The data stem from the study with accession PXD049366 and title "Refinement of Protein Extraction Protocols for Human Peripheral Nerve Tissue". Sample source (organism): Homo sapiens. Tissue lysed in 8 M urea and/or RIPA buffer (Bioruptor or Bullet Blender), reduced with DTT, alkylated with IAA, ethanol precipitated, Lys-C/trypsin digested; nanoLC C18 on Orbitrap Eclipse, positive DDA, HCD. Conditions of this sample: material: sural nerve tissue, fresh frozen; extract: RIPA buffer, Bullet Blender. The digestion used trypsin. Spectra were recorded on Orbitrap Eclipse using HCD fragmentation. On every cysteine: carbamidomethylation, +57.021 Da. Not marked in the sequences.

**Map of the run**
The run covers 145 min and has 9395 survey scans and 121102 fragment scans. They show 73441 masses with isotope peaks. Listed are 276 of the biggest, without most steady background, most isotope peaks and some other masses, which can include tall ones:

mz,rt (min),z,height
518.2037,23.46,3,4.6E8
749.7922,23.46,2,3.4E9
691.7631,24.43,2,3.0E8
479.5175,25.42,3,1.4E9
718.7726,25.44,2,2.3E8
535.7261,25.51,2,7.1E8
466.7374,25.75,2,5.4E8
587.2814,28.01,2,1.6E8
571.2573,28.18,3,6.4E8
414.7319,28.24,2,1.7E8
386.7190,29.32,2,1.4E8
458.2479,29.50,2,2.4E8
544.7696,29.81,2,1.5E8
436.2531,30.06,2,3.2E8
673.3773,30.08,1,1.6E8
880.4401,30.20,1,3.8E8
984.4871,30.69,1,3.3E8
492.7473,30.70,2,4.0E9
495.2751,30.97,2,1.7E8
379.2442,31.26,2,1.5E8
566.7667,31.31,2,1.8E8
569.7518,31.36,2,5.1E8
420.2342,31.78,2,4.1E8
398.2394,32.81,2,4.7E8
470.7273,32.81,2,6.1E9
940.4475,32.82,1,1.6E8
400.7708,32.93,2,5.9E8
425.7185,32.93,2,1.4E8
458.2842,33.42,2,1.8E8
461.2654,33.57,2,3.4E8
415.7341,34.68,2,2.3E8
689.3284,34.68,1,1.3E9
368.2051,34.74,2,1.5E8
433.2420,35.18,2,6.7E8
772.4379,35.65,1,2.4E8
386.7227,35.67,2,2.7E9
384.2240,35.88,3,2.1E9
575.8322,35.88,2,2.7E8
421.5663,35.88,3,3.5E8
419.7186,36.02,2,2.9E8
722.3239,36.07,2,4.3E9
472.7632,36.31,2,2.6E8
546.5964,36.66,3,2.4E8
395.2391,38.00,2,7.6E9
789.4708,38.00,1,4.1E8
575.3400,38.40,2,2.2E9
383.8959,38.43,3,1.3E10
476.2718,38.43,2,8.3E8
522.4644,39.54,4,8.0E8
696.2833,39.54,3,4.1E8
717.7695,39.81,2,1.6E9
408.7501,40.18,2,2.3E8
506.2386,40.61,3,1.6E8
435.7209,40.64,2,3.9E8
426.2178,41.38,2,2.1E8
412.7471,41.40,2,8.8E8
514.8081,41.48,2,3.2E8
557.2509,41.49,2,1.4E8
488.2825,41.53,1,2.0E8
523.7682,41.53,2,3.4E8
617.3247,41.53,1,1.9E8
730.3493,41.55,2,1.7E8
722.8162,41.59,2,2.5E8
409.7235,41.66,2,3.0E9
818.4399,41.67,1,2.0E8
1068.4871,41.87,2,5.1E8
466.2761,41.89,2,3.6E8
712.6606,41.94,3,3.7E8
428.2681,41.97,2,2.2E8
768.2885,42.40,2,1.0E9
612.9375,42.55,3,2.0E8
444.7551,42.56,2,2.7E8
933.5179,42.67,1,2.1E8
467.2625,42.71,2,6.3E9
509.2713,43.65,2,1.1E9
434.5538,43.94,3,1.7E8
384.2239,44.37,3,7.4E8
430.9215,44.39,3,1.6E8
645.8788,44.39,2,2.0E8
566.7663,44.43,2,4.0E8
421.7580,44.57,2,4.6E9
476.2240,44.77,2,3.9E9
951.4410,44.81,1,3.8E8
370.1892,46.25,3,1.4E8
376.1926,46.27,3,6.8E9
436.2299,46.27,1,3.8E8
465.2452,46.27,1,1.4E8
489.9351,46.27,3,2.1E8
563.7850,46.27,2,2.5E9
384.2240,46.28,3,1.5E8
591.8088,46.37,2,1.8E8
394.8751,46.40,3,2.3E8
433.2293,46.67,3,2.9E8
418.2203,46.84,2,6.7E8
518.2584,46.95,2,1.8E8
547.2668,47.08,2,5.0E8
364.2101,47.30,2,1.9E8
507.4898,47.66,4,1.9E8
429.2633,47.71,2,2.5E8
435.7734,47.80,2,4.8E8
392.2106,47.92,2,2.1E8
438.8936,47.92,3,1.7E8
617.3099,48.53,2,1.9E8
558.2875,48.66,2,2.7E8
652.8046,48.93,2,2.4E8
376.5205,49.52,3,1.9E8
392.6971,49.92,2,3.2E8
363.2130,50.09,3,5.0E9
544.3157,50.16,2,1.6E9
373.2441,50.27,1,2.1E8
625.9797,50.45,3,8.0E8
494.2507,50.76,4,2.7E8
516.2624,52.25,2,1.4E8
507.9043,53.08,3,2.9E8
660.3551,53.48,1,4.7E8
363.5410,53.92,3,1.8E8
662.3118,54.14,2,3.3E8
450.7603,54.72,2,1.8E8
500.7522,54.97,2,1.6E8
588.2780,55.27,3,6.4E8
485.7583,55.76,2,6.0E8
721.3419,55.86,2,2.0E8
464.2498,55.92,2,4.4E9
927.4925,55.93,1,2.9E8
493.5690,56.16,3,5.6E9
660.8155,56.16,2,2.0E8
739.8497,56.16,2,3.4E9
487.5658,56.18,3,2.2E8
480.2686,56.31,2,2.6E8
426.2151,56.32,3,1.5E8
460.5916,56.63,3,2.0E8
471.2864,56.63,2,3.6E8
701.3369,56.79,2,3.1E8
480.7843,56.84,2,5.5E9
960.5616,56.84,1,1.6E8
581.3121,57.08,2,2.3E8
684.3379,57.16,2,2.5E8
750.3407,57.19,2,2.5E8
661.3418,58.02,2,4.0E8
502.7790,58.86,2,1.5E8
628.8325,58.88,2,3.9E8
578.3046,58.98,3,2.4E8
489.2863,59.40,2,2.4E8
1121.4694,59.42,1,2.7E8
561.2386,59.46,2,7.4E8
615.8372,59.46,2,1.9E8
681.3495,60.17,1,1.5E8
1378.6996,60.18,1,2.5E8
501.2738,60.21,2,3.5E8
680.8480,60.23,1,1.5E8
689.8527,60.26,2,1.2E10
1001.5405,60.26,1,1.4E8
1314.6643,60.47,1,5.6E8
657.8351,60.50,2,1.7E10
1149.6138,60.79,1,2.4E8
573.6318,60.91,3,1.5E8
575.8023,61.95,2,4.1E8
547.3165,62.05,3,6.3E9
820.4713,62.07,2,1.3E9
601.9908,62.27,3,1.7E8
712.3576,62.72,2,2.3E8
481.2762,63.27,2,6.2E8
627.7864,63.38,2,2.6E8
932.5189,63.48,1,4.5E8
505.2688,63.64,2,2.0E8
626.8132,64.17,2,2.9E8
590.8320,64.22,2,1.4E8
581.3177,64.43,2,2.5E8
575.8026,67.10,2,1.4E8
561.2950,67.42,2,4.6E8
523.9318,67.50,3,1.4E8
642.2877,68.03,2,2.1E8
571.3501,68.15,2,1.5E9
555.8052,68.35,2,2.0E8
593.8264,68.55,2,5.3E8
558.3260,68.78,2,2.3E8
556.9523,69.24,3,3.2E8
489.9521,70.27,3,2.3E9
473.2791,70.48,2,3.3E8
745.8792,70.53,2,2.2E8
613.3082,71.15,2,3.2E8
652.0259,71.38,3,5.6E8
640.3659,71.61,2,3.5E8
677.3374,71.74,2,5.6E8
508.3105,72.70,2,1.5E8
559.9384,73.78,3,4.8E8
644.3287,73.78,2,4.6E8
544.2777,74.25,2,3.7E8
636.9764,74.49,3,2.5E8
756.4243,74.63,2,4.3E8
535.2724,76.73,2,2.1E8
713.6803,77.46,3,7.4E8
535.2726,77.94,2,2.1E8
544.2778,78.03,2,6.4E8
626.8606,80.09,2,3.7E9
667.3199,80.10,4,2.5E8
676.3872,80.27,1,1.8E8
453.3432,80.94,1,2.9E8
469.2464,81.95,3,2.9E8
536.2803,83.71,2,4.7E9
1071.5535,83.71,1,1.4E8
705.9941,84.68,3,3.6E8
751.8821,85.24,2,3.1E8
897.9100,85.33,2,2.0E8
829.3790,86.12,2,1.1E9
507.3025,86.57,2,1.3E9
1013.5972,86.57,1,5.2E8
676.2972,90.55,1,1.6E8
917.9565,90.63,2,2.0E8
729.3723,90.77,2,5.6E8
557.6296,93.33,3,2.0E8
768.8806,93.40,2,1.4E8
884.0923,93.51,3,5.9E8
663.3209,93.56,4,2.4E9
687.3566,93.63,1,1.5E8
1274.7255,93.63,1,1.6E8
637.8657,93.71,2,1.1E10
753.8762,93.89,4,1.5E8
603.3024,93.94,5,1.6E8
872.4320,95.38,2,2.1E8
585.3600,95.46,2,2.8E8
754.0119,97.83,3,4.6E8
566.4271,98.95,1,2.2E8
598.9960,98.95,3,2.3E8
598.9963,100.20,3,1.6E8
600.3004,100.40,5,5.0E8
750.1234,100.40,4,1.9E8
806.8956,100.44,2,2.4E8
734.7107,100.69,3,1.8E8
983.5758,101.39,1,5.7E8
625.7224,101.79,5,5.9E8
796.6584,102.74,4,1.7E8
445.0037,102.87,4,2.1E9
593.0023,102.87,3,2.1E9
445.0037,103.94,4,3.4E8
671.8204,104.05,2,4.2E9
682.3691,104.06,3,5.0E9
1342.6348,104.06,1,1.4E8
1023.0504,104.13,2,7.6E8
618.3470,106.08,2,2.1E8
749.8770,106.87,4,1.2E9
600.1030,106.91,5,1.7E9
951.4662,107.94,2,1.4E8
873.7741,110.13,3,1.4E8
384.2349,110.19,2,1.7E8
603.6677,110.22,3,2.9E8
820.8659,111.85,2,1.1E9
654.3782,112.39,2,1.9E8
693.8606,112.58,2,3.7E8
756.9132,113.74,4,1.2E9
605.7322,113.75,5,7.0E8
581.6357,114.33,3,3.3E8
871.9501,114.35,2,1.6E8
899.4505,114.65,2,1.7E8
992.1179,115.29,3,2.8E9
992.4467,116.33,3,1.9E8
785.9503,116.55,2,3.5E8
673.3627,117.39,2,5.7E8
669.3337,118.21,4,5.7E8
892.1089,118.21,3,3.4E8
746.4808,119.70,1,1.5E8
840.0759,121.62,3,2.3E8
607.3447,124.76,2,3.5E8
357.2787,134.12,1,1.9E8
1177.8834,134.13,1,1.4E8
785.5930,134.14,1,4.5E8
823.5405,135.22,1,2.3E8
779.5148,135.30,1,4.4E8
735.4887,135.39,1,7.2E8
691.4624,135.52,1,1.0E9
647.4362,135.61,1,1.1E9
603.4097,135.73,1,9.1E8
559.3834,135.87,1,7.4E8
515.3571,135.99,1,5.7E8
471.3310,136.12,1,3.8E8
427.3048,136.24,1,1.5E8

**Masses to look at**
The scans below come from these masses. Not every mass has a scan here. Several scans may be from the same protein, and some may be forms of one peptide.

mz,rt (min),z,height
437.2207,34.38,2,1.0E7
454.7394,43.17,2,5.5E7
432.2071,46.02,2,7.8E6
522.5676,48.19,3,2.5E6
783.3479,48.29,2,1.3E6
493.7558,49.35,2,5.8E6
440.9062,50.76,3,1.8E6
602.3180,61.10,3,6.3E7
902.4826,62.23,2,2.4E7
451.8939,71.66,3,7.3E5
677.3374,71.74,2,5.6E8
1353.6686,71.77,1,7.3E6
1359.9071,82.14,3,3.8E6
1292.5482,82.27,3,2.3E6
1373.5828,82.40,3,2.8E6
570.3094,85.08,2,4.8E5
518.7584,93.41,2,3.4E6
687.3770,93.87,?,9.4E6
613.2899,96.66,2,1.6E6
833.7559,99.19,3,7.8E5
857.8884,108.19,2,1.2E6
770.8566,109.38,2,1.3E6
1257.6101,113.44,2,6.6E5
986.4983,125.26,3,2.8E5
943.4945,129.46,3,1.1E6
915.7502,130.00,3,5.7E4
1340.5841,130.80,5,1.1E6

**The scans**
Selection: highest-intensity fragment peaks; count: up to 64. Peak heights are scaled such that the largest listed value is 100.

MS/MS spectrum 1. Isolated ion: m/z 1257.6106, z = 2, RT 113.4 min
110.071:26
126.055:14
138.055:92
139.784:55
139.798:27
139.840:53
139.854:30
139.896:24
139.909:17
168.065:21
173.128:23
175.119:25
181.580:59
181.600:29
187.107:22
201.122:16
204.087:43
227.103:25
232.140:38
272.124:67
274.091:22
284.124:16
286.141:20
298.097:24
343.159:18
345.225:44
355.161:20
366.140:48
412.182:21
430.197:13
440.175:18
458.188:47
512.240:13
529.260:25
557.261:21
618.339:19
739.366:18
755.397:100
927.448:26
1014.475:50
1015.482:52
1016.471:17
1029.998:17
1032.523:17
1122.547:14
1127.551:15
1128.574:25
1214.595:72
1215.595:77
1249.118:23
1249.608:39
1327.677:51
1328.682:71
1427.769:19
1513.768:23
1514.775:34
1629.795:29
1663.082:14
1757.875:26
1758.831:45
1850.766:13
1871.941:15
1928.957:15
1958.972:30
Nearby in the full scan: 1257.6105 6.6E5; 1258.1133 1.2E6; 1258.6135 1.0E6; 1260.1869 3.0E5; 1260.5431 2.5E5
Peak labels:
175.12: y1 +R
232.14: y2 +G
345.23: y3 +I
618.34: y5 +CI
755.40: y6 +H
927.45: y8 +GD
1014.48: y9 +S
1127.55: y10 +L
1214.60: y11 +S
1327.68: y12 +I
1513.77: y14 +SV
272.12: b3 +DGV
343.16: b4 +A
458.19: b5 +D
557.26: b6 +V
440.18: b5-H2O
739.37: b8-H2O
529.26: a6
286.14: internal VAD
110.07: imm. H
1015.48: y9 M+1
1215.60: y11 M+1
1328.68: y12 M+1
1514.78: y14 M+1
Candidate peptides:
* DGVADVSIEDSVISLSGDHCIIGR (confidence 99%)
From: Superoxide dismutase [Cu-Zn] (SOD1, P00441)

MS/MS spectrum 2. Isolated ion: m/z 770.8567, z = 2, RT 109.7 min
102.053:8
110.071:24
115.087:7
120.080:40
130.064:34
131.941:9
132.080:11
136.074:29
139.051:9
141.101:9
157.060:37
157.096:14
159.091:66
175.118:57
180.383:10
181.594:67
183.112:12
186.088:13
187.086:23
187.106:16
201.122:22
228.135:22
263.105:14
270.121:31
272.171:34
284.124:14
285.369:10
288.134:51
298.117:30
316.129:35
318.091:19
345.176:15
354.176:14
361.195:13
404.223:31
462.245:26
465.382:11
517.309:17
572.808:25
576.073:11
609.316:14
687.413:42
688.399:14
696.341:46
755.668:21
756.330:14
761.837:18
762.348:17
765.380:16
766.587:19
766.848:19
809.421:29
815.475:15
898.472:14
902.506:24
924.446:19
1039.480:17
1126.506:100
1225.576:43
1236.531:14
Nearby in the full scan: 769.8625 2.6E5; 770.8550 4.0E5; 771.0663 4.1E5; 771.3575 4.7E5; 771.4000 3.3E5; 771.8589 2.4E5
Peak labels:
175.12: y1 +R
361.20: y2 +W
462.25: y3 +T
609.32: y4 +F
696.34: y5 +S
809.42: y6 +I
924.45: y7 +D
1039.48: y8 +D
1126.51: y9 +S
1225.58: y10 +V
316.13: b2 +EW
298.12: b2-H2O
102.05: a1
288.13: a2
761.84: prec-H2O++
762.35: prec-NH3++
183.11: internal IS-H2O
187.11: internal VS
201.12: internal IS
318.09: internal SDD
120.08: imm. F
159.09: imm. W
Candidate peptides:
* EWVSDDISFTWR (confidence 99%)
From: Myelin protein P0 (MPZ, P25189)

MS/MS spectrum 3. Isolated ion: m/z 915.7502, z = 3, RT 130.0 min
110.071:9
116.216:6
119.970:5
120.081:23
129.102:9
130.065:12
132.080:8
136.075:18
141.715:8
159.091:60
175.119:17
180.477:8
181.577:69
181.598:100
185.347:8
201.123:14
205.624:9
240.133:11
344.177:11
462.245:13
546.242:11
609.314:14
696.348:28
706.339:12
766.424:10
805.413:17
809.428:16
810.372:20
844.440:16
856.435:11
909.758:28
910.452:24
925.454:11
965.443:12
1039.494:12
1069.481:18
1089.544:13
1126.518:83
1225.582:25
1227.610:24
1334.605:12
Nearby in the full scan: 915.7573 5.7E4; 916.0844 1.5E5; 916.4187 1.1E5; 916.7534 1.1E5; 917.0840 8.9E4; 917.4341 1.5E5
Compared with scan 2, the neutral mass is about 1204.53 Da heavier. Recurring here: that scan's y1, y3, y4, y5, y6, y8, y9 and y10.
Peak labels:
175.12: y1 +R
462.25: y3 +TW
609.31: y4 +F
696.35: y5 +S
809.43: y6 +I
1039.49: y8 +DD
1126.52: y9 +S
1225.58: y10 +V
706.34: y11++ +W
201.12: b2 +VT
1334.61: b11
810.37: b13++ +WV
344.18: y2-NH3
909.76: prec-H2O+++
110.07: imm. H
120.08: imm. F
159.09: imm. W
Candidate peptides:
* VTLHCSFWSSEWVSDDISFTWR (confidence 90%)
From: Myelin protein P0 (MPZ, P25189)

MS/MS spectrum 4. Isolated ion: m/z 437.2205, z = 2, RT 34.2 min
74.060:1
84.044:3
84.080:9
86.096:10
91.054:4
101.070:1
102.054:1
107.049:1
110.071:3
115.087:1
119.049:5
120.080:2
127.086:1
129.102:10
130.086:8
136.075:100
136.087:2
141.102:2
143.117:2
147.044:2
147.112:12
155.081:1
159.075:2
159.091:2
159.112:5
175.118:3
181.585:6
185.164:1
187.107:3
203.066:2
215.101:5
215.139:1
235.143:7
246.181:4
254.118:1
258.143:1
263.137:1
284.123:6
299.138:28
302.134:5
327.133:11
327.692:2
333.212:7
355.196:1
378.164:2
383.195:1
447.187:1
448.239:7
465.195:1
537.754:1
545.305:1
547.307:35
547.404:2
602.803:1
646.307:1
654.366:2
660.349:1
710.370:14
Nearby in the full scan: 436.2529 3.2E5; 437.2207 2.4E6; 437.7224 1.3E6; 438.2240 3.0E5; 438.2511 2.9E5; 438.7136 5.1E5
Peak labels:
147.11: y1 +K
246.18: y2 +V
333.21: y3 +S
448.24: y4 +D
547.31: y5 +V
710.37: y6 +Y
327.13: b2 +YY
129.10: y1-H2O
130.09: y1-NH3
299.14: a2
159.11: internal SV-CO
187.11: internal SV
203.07: internal DS
215.10: internal VD
235.14: internal YV-CO
263.14: internal YV
284.12: internal VDS-H2O
302.13: internal VDS
378.16: internal YVD
465.20: internal YVDS
84.08: imm. K-NH3
136.08: imm. Y
Candidate peptides:
* YYVDSVK (confidence 99%)
From: Immunoglobulin heavy variable 3-7 (IGHV3-7, P01780)

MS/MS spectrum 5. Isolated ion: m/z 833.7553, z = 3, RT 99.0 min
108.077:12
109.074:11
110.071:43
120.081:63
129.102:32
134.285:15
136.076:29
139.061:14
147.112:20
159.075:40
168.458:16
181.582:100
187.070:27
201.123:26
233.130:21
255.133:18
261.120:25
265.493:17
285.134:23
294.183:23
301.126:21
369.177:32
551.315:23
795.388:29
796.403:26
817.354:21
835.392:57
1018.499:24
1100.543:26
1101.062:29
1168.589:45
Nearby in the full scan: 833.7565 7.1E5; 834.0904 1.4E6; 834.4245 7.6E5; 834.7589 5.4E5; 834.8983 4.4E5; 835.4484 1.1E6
Peak labels:
147.11: y1 +K
294.18: y2 +F
551.32: y5 +VGT
795.39: y7 +DE
1168.59: y10 +PYI
1100.54: y19++
187.07: b2 +DA
1018.50: b9
796.40: b14++
129.10: y1-H2O
369.18: b4-H2O
159.08: a2
201.12: internal IS
285.13: internal FH
110.07: imm. H
120.08: imm. F
136.08: imm. Y
Candidate peptides:
* DAISIFHYAKGQPYIDEVGTFK (confidence 90%)
From: Myelin protein P0 (MPZ, P25189)

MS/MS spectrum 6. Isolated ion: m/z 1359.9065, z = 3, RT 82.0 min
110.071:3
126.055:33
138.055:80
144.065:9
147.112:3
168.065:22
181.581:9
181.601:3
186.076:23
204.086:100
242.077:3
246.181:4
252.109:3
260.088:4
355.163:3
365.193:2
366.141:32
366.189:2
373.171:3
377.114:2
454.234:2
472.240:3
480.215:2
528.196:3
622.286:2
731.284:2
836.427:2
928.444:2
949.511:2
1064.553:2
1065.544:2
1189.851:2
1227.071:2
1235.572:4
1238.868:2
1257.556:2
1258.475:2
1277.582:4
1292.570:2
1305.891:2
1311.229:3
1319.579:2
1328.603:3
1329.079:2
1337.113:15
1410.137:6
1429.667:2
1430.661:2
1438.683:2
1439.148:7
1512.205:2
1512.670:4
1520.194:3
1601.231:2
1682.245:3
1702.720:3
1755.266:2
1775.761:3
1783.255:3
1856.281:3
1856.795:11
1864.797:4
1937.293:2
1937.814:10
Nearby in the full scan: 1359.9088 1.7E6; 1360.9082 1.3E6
Peak labels:
147.11: y1 +K
246.18: y2 +V
622.29: y5 +TCD
260.09: b3 +DGS
373.17: b4 +I
472.24: b5 +V
836.43: b8 +IHN
949.51: b9 +L
1429.67: b13
242.08: b3-H2O
355.16: b4-H2O
454.23: b5-H2O
138.06: oxonium HexNAc fragment
144.07: oxonium HexNAc fragment
168.07: oxonium HexNAc-2H2O
186.08: oxonium HexNAc-H2O
204.09: oxonium HexNAc
366.14: oxonium HexHexNAc
528.20: oxonium Hex2HexNAc
1235.57: Y0++
1337.11: Y1++
1410.14: Y1+Fuc++
252.11: internal HN
365.19: internal IHN
377.11: internal TCD
110.07: imm. H
1430.66: b13 M+1
Candidate peptides:
* DGSIVIHNLDYSDN[Glycan:HexNAc4Hex4Fuc1]GTFTCDVK selected as M+1 (confidence 90%)
From: Myelin protein P0 (MPZ, P25189)

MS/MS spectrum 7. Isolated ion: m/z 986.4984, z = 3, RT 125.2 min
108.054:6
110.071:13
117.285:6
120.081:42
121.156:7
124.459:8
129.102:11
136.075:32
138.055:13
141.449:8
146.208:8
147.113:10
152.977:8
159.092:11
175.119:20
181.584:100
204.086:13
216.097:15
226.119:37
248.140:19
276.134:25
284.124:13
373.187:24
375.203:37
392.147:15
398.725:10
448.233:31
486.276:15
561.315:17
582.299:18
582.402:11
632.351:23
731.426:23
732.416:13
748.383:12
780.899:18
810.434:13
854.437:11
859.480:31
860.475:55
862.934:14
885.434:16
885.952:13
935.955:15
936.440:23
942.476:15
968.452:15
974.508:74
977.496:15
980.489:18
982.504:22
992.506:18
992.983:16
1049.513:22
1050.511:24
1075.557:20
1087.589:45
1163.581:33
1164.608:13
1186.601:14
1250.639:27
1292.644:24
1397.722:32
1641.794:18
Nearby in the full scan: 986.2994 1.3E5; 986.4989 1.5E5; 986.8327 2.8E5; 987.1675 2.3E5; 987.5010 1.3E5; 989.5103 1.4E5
Peak labels:
175.12: y1 +R
448.23: y3 +SW
561.32: y4 +L
632.35: y5 +A
731.43: y6 +V
859.48: y7 +Q
974.51: y8 +D
1087.59: y9 +L
1397.72: y11 +FY
1641.79: y13 +N[Deamidated]E
885.43: y14++ +Q
1049.51: y17++ +SQL
276.13: b2 +QF
375.20: b3 +V
860.48: b7
1075.56: b9 +SQ
582.30: b5-H2O
248.14: a2
980.49: prec-H2O+++
216.10: internal SQ
226.12: internal PQ
373.19: internal PQF
392.15: internal N[Deamidated]EF
120.08: imm. F
136.08: imm. Y
159.09: imm. W
Candidate peptides:
* QFVPQFISQLQN[Deamidated]EFYLDQVALSWR (confidence 95%)
From: Collagen alpha-2(VI) chain (COL6A2, P12110)

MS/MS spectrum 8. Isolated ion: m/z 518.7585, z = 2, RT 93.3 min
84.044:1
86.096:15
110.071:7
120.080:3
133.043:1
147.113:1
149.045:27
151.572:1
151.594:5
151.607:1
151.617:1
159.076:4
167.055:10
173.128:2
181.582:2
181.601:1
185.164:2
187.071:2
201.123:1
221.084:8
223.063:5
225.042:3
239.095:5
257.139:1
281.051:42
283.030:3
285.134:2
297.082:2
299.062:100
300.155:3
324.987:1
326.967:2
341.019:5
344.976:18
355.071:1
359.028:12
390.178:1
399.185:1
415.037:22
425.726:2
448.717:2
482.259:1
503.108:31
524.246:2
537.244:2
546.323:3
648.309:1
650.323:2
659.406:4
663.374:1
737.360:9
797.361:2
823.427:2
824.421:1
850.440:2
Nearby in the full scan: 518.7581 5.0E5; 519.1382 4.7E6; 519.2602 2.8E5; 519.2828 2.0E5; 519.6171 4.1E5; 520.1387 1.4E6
Peak labels:
390.18: y3 +HYA
537.24: y4 +F
650.32: y5 +I
737.36: y6 +S
850.44: y7 +I
425.73: y7++
187.07: b2 +DA
300.16: b3 +I
482.26: b5-H2O
159.08: a2
86.10: imm. L/I
110.07: imm. H
120.08: imm. F
Candidate peptides:
* DAISIFHYA (confidence 80%)
From: Myelin protein P0 (MPZ, P25189), if the peptide is right

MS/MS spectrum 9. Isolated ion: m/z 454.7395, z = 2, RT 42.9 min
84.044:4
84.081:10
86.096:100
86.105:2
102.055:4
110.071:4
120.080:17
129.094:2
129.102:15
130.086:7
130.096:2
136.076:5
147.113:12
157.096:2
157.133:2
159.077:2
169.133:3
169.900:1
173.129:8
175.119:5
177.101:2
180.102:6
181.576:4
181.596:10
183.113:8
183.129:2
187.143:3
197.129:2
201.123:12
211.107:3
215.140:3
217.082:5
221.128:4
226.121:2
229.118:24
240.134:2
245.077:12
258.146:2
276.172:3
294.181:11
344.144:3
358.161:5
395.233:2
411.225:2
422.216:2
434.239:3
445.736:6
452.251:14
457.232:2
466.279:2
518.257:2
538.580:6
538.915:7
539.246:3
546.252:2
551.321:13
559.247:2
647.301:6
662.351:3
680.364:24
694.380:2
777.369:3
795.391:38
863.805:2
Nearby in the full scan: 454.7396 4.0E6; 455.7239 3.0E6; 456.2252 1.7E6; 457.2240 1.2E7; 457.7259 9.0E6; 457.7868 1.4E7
Against scan 5, the neutral mass is about 1590.78 Da lighter. Shared peaks include that scan's y1, y2, y5 and y7.
Peak labels:
147.11: y1 +K
294.18: y2 +F
395.23: y3 +T
452.25: y4 +G
551.32: y5 +V
680.36: y6 +E
795.39: y7 +D
229.12: b2 +ID
358.16: b3 +E
457.23: b4 +V
129.10: y1-H2O
130.09: y1-NH3
276.17: y2-H2O
434.24: y4-H2O
662.35: y6-H2O
777.37: y7-H2O
211.11: b2-H2O
201.12: a2
445.74: prec-H2O++
157.10: internal VG
159.08: internal GT
217.08: internal DE-CO
240.13: internal VGT-H2O
245.08: internal DE
258.15: internal VGT
344.14: internal DEV
84.04: imm. E-H2O
84.08: imm. K-NH3
86.10: imm. L/I
102.06: imm. E
120.08: imm. F
Candidate peptides:
* IDEVGTFK (confidence 99%)
From: Myelin protein P0 (MPZ, P25189)

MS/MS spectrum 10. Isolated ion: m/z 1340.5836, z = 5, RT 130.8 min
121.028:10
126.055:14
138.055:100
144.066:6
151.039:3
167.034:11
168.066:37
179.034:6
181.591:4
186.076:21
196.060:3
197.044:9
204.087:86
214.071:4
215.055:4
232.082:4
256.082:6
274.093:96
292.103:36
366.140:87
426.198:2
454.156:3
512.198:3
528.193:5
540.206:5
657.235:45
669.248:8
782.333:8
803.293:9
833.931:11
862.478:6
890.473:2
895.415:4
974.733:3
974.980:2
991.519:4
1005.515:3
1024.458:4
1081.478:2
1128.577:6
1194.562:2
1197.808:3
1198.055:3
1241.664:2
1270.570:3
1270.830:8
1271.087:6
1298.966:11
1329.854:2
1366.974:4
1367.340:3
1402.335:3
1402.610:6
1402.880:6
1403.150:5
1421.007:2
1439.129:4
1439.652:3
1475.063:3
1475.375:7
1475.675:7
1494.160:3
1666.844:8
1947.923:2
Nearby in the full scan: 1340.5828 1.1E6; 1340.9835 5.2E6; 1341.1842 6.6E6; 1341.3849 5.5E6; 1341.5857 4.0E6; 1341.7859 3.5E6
Peak labels: -
Candidate peptides: no reliable match

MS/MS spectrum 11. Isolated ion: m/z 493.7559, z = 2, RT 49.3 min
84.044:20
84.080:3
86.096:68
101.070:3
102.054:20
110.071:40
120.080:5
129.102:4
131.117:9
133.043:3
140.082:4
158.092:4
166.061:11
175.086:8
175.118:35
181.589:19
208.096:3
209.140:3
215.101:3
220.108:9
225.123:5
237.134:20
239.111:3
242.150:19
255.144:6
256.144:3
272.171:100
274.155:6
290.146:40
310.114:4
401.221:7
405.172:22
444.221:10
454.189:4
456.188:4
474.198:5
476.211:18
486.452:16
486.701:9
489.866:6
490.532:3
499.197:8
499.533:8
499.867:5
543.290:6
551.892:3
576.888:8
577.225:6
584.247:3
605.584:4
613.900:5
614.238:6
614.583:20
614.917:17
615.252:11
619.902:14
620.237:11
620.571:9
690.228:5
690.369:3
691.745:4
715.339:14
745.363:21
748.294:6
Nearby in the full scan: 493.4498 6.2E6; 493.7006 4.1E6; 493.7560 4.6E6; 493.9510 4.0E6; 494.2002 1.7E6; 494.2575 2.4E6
Peak labels:
175.12: y1 +R
272.17: y2 +P
745.36: y6
242.15: b2 +IQ
444.22: b3 +W[Oxidation]
543.29: b4 +V
715.34: b6 +GD
158.09: y1-NH3
255.14: y2-NH3
225.12: b2-NH3
474.20: internal W[Oxidation]VGD
84.04: imm. Q-NH3
86.10: imm. L/I
101.07: imm. Q
Candidate peptides:
* IQW[Oxidation]VGDPR (confidence 55%)
From: Myelin protein P0 (MPZ, P25189), if the peptide is right

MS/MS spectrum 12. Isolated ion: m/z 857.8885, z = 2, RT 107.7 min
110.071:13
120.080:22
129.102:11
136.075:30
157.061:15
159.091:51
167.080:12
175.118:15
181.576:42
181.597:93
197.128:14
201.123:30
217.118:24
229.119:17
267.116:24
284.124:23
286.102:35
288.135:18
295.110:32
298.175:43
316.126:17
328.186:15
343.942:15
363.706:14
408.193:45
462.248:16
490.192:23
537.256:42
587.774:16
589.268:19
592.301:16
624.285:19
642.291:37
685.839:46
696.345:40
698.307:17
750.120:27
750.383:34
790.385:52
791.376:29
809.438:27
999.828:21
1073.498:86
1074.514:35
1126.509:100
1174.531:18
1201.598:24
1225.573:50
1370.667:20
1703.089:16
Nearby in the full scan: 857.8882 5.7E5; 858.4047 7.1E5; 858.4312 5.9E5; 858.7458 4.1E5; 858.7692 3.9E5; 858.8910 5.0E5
Compared with scan 2, the neutral mass is about 174.06 Da heavier. The peaks in common include scan 2's y1, y3, y5, y6, y9 and y10. Moved by the same mass: that scan's b2 to 490.19 (b4 here).
Peak labels:
175.12: y1 +R
462.25: y3 +TW
696.35: y5 +SF
809.44: y6 +I
1126.51: y9 +SDD
1225.57: y10 +V
490.19: b4
589.27: b5 +V
157.06: b2-H2O
286.10: b3-H2O
120.08: imm. F
159.09: imm. W
Candidate peptides:
* SSEWVSDDISFTWR (confidence 90%)
From: Myelin protein P0 (MPZ, P25189)

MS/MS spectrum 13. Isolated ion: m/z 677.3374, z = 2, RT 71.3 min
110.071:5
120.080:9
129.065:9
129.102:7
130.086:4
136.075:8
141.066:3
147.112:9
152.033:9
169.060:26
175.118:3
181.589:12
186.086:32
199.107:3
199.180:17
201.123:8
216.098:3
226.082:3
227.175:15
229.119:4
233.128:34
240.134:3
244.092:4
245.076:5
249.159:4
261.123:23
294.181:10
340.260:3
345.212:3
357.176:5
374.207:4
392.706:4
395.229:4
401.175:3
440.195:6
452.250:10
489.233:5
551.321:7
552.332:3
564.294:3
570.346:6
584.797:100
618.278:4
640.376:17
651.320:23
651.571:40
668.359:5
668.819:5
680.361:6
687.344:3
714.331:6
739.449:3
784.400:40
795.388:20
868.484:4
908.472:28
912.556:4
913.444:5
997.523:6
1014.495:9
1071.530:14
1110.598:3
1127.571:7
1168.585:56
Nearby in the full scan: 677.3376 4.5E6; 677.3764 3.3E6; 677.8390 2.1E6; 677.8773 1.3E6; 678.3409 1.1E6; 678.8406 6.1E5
Compared with scan 9, this peptide measures about 445.20 Da heavier. Recurring here: that scan's y1, y2, y3, y4, y5, y6 and y7.
Peak labels:
147.11: y1 +K
294.18: y2 +F
395.23: y3 +T
452.25: y4 +G
551.32: y5 +V
680.36: y6 +E
795.39: y7 +D
908.47: y8 +I
1071.53: y9 +Y
1168.59: y10 +P
584.80: y10++
186.09: b2 +GQ
129.10: y1-H2O
130.09: y1-NH3
169.06: b2-NH3
668.82: prec-NH3++
201.12: internal ID-CO
229.12: internal ID
233.13: internal PY-CO
245.08: internal DE
261.12: internal PY
374.21: internal PYI
489.23: internal PYID
618.28: internal PYIDE
120.08: imm. F
136.08: imm. Y
Candidate peptides:
* GQPYIDEVGTFK (confidence 99%)
From: Myelin protein P0 (MPZ, P25189)

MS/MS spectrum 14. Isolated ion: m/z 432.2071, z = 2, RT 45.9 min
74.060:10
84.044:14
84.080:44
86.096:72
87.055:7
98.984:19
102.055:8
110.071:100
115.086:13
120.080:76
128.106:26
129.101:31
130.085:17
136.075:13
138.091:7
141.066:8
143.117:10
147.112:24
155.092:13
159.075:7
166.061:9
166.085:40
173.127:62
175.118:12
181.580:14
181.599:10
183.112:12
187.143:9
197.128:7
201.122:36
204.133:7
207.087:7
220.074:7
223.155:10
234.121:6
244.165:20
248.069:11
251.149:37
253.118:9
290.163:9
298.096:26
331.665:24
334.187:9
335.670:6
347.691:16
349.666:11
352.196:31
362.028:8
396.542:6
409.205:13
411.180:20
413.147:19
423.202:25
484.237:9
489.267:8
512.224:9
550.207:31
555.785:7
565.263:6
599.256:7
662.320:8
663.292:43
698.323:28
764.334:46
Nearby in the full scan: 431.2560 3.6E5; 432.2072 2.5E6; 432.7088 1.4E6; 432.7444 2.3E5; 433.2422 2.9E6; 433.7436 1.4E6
Peak labels:
166.09: y1 +F
253.12: y2 +S
413.15: y3 +C
550.21: y4 +H
663.29: y5 +L
764.33: y6 +T
201.12: b2 +VT
698.32: b6
349.67: b6++
183.11: b2-H2O
173.13: a2
423.20: prec-H2O++
220.07: internal CS-CO
223.16: internal LH-CO
248.07: internal CS
251.15: internal LH
298.10: internal HC
334.19: internal TLH-H2O
352.20: internal TLH
411.18: internal LHC
512.22: internal TLHC
74.06: imm. T
86.10: imm. L/I
110.07: imm. H
120.08: imm. F
Candidate peptides:
* VTLHCSF (confidence 99%)
From: Myelin protein P0 (MPZ, P25189)

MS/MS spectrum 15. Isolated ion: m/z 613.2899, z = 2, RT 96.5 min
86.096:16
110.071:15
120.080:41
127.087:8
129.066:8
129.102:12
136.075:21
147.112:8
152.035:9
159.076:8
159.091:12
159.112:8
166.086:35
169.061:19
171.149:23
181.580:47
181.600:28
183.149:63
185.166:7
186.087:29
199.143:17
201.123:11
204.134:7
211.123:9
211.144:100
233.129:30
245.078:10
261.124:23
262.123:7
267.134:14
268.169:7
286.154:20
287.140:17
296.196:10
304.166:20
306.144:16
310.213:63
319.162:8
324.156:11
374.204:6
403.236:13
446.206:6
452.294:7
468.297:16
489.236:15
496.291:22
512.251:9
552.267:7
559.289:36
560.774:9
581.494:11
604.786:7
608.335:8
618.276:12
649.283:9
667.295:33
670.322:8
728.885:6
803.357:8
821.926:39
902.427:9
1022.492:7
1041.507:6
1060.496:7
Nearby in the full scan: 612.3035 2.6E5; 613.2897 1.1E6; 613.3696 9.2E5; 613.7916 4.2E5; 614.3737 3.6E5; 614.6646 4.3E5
Compared with scan 13, this peptide measures about 128.10 Da lighter. Shared peaks include that scan's b2. Shifted by that mass: scan 13's y2 to 166.09 (y1 here), y3 to 267.13 (y2 here), y4 to 324.16 (y3 here), y6 to 552.27 (y5 here), y7 to 667.30 (y6 here).
Peak labels:
166.09: y1 +F
267.13: y2 +T
324.16: y3 +G
552.27: y5 +EV
667.30: y6 +D
186.09: b2 +GQ
446.21: b4 +PY
559.29: b5 +I
803.36: b7 +DE
902.43: b8 +V
1060.50: b10 +GT
306.14: y3-H2O
649.28: y6-H2O
1022.49: y9-H2O
169.06: b2-NH3
489.24: internal PYID
618.28: internal PYIDE
86.10: imm. L/I
120.08: imm. F
136.08: imm. Y
Candidate peptides:
* GQPYIDEVGTF (confidence 99%)
From: Myelin protein P0 (MPZ, P25189)

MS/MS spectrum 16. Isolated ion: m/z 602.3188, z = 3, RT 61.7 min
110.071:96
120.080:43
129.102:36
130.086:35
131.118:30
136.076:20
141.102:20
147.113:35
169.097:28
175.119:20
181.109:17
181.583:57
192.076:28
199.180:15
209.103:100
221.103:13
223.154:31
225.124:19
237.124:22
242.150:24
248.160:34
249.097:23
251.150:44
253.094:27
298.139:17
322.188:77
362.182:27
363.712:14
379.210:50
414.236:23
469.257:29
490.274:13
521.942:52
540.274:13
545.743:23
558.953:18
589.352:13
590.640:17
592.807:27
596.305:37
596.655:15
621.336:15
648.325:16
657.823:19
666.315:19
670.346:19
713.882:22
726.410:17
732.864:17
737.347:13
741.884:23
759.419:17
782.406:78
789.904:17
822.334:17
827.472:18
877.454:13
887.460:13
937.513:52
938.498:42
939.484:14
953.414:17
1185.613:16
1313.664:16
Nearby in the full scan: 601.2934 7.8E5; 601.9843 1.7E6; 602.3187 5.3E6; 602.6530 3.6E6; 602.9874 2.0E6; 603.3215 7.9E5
Peak labels:
147.11: y1 +K
248.16: y2 +T
589.35: y5 +DII
726.41: y6 +H
363.71: y6++
827.47: y7 +T
414.24: y7++
592.81: y10++ +N[Deamidated]EL
1313.66: y11 +E
713.88: y12++ +L
782.41: y13++ +H
521.94: y13+++
242.15: b2 +LQ
379.21: b3 +H
621.34: b5 +LE
540.27: b9++
666.32: b11++ +HD
129.10: y1-H2O
130.09: y1-NH3
648.33: y11-H2O++
225.12: b2-NH3
362.18: b3-NH3
110.07: imm. H
Candidate peptides:
* LQHLEN[Deamidated]ELTHDIITK (confidence 95%)
From: Alpha-1-antitrypsin (SERPINA1, P01009)

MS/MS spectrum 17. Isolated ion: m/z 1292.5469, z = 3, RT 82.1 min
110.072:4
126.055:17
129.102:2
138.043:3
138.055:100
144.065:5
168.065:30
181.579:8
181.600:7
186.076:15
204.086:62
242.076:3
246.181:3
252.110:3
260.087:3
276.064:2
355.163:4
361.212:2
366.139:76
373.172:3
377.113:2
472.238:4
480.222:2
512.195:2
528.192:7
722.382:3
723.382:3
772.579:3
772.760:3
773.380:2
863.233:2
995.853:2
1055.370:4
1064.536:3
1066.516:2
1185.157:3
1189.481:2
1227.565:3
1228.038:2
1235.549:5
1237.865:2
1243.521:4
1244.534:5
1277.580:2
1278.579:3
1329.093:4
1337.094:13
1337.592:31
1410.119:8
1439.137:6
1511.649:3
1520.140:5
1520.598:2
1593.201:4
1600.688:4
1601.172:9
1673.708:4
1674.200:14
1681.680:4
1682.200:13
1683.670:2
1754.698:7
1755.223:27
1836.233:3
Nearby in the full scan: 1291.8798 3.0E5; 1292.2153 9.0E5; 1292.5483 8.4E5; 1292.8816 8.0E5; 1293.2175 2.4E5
Peak labels:
246.18: y2 +VK
1243.52: y11
260.09: b3 +DGS
373.17: b4 +I
472.24: b5 +V
722.38: b7 +IH
1064.54: b10 +NLD
129.10: y1-H2O
242.08: b3-H2O
355.16: b4-H2O
138.06: oxonium HexNAc fragment
144.07: oxonium HexNAc fragment
168.07: oxonium HexNAc-2H2O
186.08: oxonium HexNAc-H2O
204.09: oxonium HexNAc
366.14: oxonium HexHexNAc
512.20: oxonium HexHexNAcFuc
528.19: oxonium Hex2HexNAc
1337.09: Y1++
1410.12: Y1+Fuc++
1600.69: Y4++
252.11: internal HN
276.06: internal CD
377.11: internal TCD
480.22: internal HNLD
110.07: imm. H
723.38: b7 M+1
1244.53: y11 M+1
1337.59: Y1++ M+1
Candidate peptides:
* DGSIVIHNLDYSDN[Glycan:HexNAc3Hex4Fuc1]GTFTCDVK selected as M+2 (confidence 90%)
From: Myelin protein P0 (MPZ, P25189)

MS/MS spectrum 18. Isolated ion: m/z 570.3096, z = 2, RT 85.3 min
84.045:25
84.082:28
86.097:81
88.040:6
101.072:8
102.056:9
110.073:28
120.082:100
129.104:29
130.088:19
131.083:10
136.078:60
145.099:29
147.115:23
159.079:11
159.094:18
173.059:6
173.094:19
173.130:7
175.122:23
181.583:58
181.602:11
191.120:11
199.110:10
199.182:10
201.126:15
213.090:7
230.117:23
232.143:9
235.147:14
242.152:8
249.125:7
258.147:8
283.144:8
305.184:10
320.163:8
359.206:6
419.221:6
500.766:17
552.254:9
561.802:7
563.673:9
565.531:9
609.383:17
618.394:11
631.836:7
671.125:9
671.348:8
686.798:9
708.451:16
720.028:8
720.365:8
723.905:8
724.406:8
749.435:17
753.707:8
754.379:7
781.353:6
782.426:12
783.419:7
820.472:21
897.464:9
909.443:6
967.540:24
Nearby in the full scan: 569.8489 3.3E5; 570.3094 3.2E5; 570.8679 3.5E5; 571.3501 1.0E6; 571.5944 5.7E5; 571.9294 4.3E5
Peak labels:
147.12: y1 +K
305.18: y3 +GT
618.39: y6 +LSL
749.44: y7 +M
820.47: y8 +A
967.54: y9 +F
173.09: b2 +TA
320.16: b3 +F
129.10: y1-H2O
130.09: y1-NH3
145.10: a2
561.80: prec-NH3++
258.15: internal SLG
84.08: imm. K-NH3
86.10: imm. L/I
120.08: imm. F
Candidate peptides:
* TAFAMLSLGTK (confidence 99%)
From: Alpha-1-antitrypsin (SERPINA1, P01009)

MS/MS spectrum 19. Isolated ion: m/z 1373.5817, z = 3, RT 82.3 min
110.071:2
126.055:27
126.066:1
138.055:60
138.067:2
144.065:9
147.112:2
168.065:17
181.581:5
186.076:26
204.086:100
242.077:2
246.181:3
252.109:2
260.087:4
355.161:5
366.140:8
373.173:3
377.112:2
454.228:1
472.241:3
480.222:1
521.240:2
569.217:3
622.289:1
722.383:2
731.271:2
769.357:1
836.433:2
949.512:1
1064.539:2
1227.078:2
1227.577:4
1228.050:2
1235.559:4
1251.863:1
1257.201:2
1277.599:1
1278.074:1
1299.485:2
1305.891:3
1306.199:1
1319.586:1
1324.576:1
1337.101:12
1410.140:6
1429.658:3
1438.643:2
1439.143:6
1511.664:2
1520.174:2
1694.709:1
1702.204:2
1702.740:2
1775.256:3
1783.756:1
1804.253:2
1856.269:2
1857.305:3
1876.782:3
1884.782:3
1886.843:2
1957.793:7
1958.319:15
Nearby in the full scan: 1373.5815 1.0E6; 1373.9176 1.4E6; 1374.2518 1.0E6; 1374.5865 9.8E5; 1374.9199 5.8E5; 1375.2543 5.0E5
Peak labels:
147.11: y1 +K
246.18: y2 +V
521.24: y4 +CD
622.29: y5 +T
769.36: y6 +F
260.09: b3 +DGS
373.17: b4 +I
472.24: b5 +V
722.38: b7 +IH
836.43: b8 +N
949.51: b9 +L
1064.54: b10 +D
1429.66: b13 +YSD
242.08: b3-H2O
355.16: b4-H2O
454.23: b5-H2O
138.06: oxonium HexNAc fragment
144.07: oxonium HexNAc fragment
168.07: oxonium HexNAc-2H2O
186.08: oxonium HexNAc-H2O
204.09: oxonium HexNAc
366.14: oxonium HexHexNAc
1235.56: Y0++
1337.10: Y1++
1410.14: Y1+Fuc++
1438.64: Y2++
1511.66: Y2+Fuc++
252.11: internal HN
377.11: internal TCD
480.22: internal HNLD
110.07: imm. H
1439.14: Y2++ M+1
Candidate peptides:
* DGSIVIHNLDYSDN[Glycan:HexNAc5Hex3Fuc1]GTFTCDVK selected as M+1 (confidence 90%)
From: Myelin protein P0 (MPZ, P25189)

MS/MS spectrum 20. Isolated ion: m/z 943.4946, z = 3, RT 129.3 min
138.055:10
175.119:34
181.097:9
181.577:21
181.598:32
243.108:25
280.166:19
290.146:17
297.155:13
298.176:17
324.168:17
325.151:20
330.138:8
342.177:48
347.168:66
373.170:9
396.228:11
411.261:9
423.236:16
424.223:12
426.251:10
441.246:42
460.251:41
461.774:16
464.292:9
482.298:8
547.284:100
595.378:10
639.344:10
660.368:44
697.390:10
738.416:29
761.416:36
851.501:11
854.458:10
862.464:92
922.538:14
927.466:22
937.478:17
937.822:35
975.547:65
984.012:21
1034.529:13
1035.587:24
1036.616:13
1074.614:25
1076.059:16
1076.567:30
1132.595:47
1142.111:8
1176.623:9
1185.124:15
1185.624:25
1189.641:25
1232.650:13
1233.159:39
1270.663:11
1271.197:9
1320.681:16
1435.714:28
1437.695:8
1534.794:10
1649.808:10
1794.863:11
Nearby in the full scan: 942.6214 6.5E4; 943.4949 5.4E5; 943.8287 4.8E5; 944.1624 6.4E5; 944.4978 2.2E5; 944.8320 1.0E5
Peak labels:
175.12: y1 +R
290.15: y2 +D
347.17: y3 +G
460.25: y4 +L
547.28: y5 +S
660.37: y6 +L
761.42: y7 +T
862.46: y8 +T
975.55: y9 +L
1074.61: y10 +V
1189.64: y11 +D
1320.68: y12 +M
1435.71: y13 +D
1534.79: y14 +V
1649.81: y15 +D
243.11: b2 +QN
342.18: b3 +V
441.25: b4 +V
639.34: b6 +PT
738.42: b7 +V
851.50: b8 +L
922.54: b9 +A
330.14: y3-NH3
1185.62: y23-H2O++
324.17: b3-H2O
325.15: b3-NH3
423.24: b4-H2O
424.22: b4-NH3
937.82: prec-NH3+++
280.17: internal VPT-H2O
298.18: internal VPT
373.17: internal LGSD
411.26: internal PTVL
482.30: internal PTVLA
595.38: internal PTVLAL
Candidate peptides:
* QNVVPTVLALGSDVDMDVLTTLSLGDR (confidence 99%)
From: Collagen alpha-2(VI) chain (COL6A2, P12110)

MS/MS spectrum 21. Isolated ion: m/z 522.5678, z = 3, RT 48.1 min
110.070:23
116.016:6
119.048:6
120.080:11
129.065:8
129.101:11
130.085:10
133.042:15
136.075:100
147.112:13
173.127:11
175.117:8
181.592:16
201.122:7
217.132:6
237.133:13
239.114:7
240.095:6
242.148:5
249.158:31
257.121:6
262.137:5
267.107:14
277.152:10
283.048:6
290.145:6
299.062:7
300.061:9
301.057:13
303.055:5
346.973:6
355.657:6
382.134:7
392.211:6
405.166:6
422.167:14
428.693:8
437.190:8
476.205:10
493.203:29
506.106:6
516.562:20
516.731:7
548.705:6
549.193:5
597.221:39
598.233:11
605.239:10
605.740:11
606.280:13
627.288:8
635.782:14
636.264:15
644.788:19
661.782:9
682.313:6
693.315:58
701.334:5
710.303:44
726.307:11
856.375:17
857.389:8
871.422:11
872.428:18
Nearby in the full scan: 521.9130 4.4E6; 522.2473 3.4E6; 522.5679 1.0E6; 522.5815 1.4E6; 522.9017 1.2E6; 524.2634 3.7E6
Peak labels:
147.11: y1 +K
262.14: y2 +D
422.17: y3 +C
493.20: y4 +A
606.28: y5 +I
693.32: y6 +S
856.38: y7 +Y
428.69: y7++
267.11: b2 +HE
597.22: b5 +SEN
710.30: b6 +L
355.66: b6++
437.19: b7++ +Y
129.10: y1-H2O
130.09: y1-NH3
239.11: a2
682.31: a6
516.56: prec-H2O+++
173.13: internal SI-CO
201.12: internal SI
249.16: internal LY-CO
277.15: internal LY
110.07: imm. H
133.04: imm. C(cam)
136.08: imm. Y
Candidate peptides:
* HESENLYSIACDK (confidence 99%)
From: Collagen alpha-2(VI) chain (COL6A2, P12110)

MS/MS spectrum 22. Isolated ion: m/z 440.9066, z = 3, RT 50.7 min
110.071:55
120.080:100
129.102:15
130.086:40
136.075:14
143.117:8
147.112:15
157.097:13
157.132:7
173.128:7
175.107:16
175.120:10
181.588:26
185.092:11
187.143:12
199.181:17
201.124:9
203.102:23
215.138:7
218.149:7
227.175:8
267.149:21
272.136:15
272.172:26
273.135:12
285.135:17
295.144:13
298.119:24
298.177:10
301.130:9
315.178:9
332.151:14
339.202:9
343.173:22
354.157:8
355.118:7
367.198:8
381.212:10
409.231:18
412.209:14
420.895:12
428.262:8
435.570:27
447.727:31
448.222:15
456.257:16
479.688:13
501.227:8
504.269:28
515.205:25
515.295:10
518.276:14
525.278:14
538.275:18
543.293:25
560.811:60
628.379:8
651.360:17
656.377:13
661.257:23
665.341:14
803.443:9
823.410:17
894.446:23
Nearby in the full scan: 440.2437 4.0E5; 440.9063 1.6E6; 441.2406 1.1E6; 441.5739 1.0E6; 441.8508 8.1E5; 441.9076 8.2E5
Peak labels:
147.11: y1 +K
218.15: y2 +A
381.21: y3 +Y
518.28: y4 +H
665.34: y5 +F
272.14: b2 +RD
343.17: b3 +A
456.26: b4 +I
543.29: b5 +S
656.38: b6 +I
803.44: b7 +F
129.10: y1-H2O
130.09: y1-NH3
201.12: y2-NH3
525.28: b5-H2O
315.18: a3
428.26: a4
515.30: a5
628.38: a6
110.07: imm. H
120.08: imm. F
136.08: imm. Y
Candidate peptides:
* RDAISIFHYAK (confidence 99%)
From: Myelin protein P0 (MPZ, P25189)

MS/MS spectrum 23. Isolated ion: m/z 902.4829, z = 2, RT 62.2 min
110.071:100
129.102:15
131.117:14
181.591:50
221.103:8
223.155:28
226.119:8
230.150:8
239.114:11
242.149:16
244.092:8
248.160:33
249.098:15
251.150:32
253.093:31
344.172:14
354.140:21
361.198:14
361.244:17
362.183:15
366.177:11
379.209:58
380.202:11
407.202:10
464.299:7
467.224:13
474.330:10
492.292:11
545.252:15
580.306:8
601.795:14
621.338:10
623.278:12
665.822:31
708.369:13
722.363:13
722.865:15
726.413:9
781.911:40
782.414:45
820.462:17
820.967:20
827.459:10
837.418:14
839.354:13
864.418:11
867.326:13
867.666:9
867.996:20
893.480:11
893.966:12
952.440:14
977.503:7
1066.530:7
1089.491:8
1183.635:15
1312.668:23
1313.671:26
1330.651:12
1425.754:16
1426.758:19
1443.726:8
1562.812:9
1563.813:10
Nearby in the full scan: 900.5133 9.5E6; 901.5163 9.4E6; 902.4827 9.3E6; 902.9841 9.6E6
Compared with scan 16, this peptide measures about 0.98 Da lighter. Recurring here: that scan's b2, b3, b5, y2, y6 and y7. Moved by the same mass, divided by the ion's charge: scan 16's b11++ to 665.82, y11 to 1312.67, y13++ to 781.91.
Peak labels:
248.16: y2 +TK
361.24: y3 +I
474.33: y4 +I
726.41: y6 +HD
827.46: y7 +T
1183.64: y10 +NEL
1312.67: y11 +E
1425.75: y12 +L
1562.81: y13 +H
781.91: y13++
242.15: b2 +LQ
379.21: b3 +H
492.29: b4 +L
621.34: b5 +E
864.42: b7 +NE
977.50: b8 +L
665.82: b11++ +THD
1443.73: b12 +I
722.36: b12++
129.10: y1-H2O
230.15: y2-H2O
361.20: b3-H2O
362.18: b3-NH3
464.30: a4
893.48: prec-H2O++
893.97: prec-NH3++
221.10: internal TH-H2O
223.16: internal HL-CO
239.11: internal TH
244.09: internal EN
251.15: internal HL
253.09: internal HD
354.14: internal THD
366.18: internal HDI
467.22: internal LTHD
110.07: imm. H
722.87: b12++ M+1
782.41: y13++ M+1
1313.67: y11 M+1
1426.76: y12 M+1
1563.81: y13 M+1
Candidate peptides:
* LQHLENELTHDIITK (confidence 99%)
From: Alpha-1-antitrypsin (SERPINA1, P01009)

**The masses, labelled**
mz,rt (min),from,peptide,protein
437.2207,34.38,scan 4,YYVDSVK,IGHV3-7
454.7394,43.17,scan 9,IDEVGTFK,MPZ
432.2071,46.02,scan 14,VTLHCSF,MPZ
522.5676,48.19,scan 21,HESENLYSIACDK,COL6A2
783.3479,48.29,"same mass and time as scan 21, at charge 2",HESENLYSIACDK,COL6A2
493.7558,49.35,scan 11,IQW[Oxidation]VGDPR (uncertain),"MPZ, if the peptide is right"
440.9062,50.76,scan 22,RDAISIFHYAK,MPZ
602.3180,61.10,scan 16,LQHLEN[Deamidated]ELTHDIITK,SERPINA1
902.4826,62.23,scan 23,LQHLENELTHDIITK,SERPINA1
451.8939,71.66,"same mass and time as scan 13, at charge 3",GQPYIDEVGTFK,MPZ
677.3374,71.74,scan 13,GQPYIDEVGTFK,MPZ
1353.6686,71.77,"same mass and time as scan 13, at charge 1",GQPYIDEVGTFK,MPZ
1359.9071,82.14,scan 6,DGSIVIHNLDYSDN[Glycan:HexNAc4Hex4Fuc1]GTFTCDVK selected as M+1,MPZ
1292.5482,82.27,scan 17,DGSIVIHNLDYSDN[Glycan:HexNAc3Hex4Fuc1]GTFTCDVK selected as M+2,MPZ
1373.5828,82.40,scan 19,DGSIVIHNLDYSDN[Glycan:HexNAc5Hex3Fuc1]GTFTCDVK selected as M+1,MPZ
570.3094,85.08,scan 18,TAFAMLSLGTK,SERPINA1
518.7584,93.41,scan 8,DAISIFHYA (uncertain),"MPZ, if the peptide is right"
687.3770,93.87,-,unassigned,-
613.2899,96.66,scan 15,GQPYIDEVGTF,MPZ
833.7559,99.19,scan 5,DAISIFHYAKGQPYIDEVGTFK,MPZ
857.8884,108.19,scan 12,SSEWVSDDISFTWR,MPZ
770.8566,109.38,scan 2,EWVSDDISFTWR,MPZ
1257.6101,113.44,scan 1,DGVADVSIEDSVISLSGDHCIIGR,SOD1
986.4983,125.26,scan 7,QFVPQFISQLQN[Deamidated]EFYLDQVALSWR,COL6A2
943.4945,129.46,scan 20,QNVVPTVLALGSDVDMDVLTTLSLGDR,COL6A2
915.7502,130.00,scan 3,VTLHCSFWSSEWVSDDISFTWR,MPZ
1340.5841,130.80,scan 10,unassigned,-

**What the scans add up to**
- Scans 2, 3, 5, 6, 9, 12, 13, 14, 15, 17, 19 and 22: 10 peptides of Myelin protein P0 (MPZ, P25189). These scans cover residues 46-67, 74-96 and 109-130 of its 248 residues. Scans 8 and 11 may belong here too.
- Scans 7, 20 and 21: 3 peptides of Collagen alpha-2(VI) chain (COL6A2, P12110). These scans cover residues 72-95, 767-779 and 967-993 of its 1019 residues.
- Scans 16, 18 and 23: 2 peptides of Alpha-1-antitrypsin (SERPINA1, P01009). These scans cover residues 83-93 and 284-298 of its 418 residues.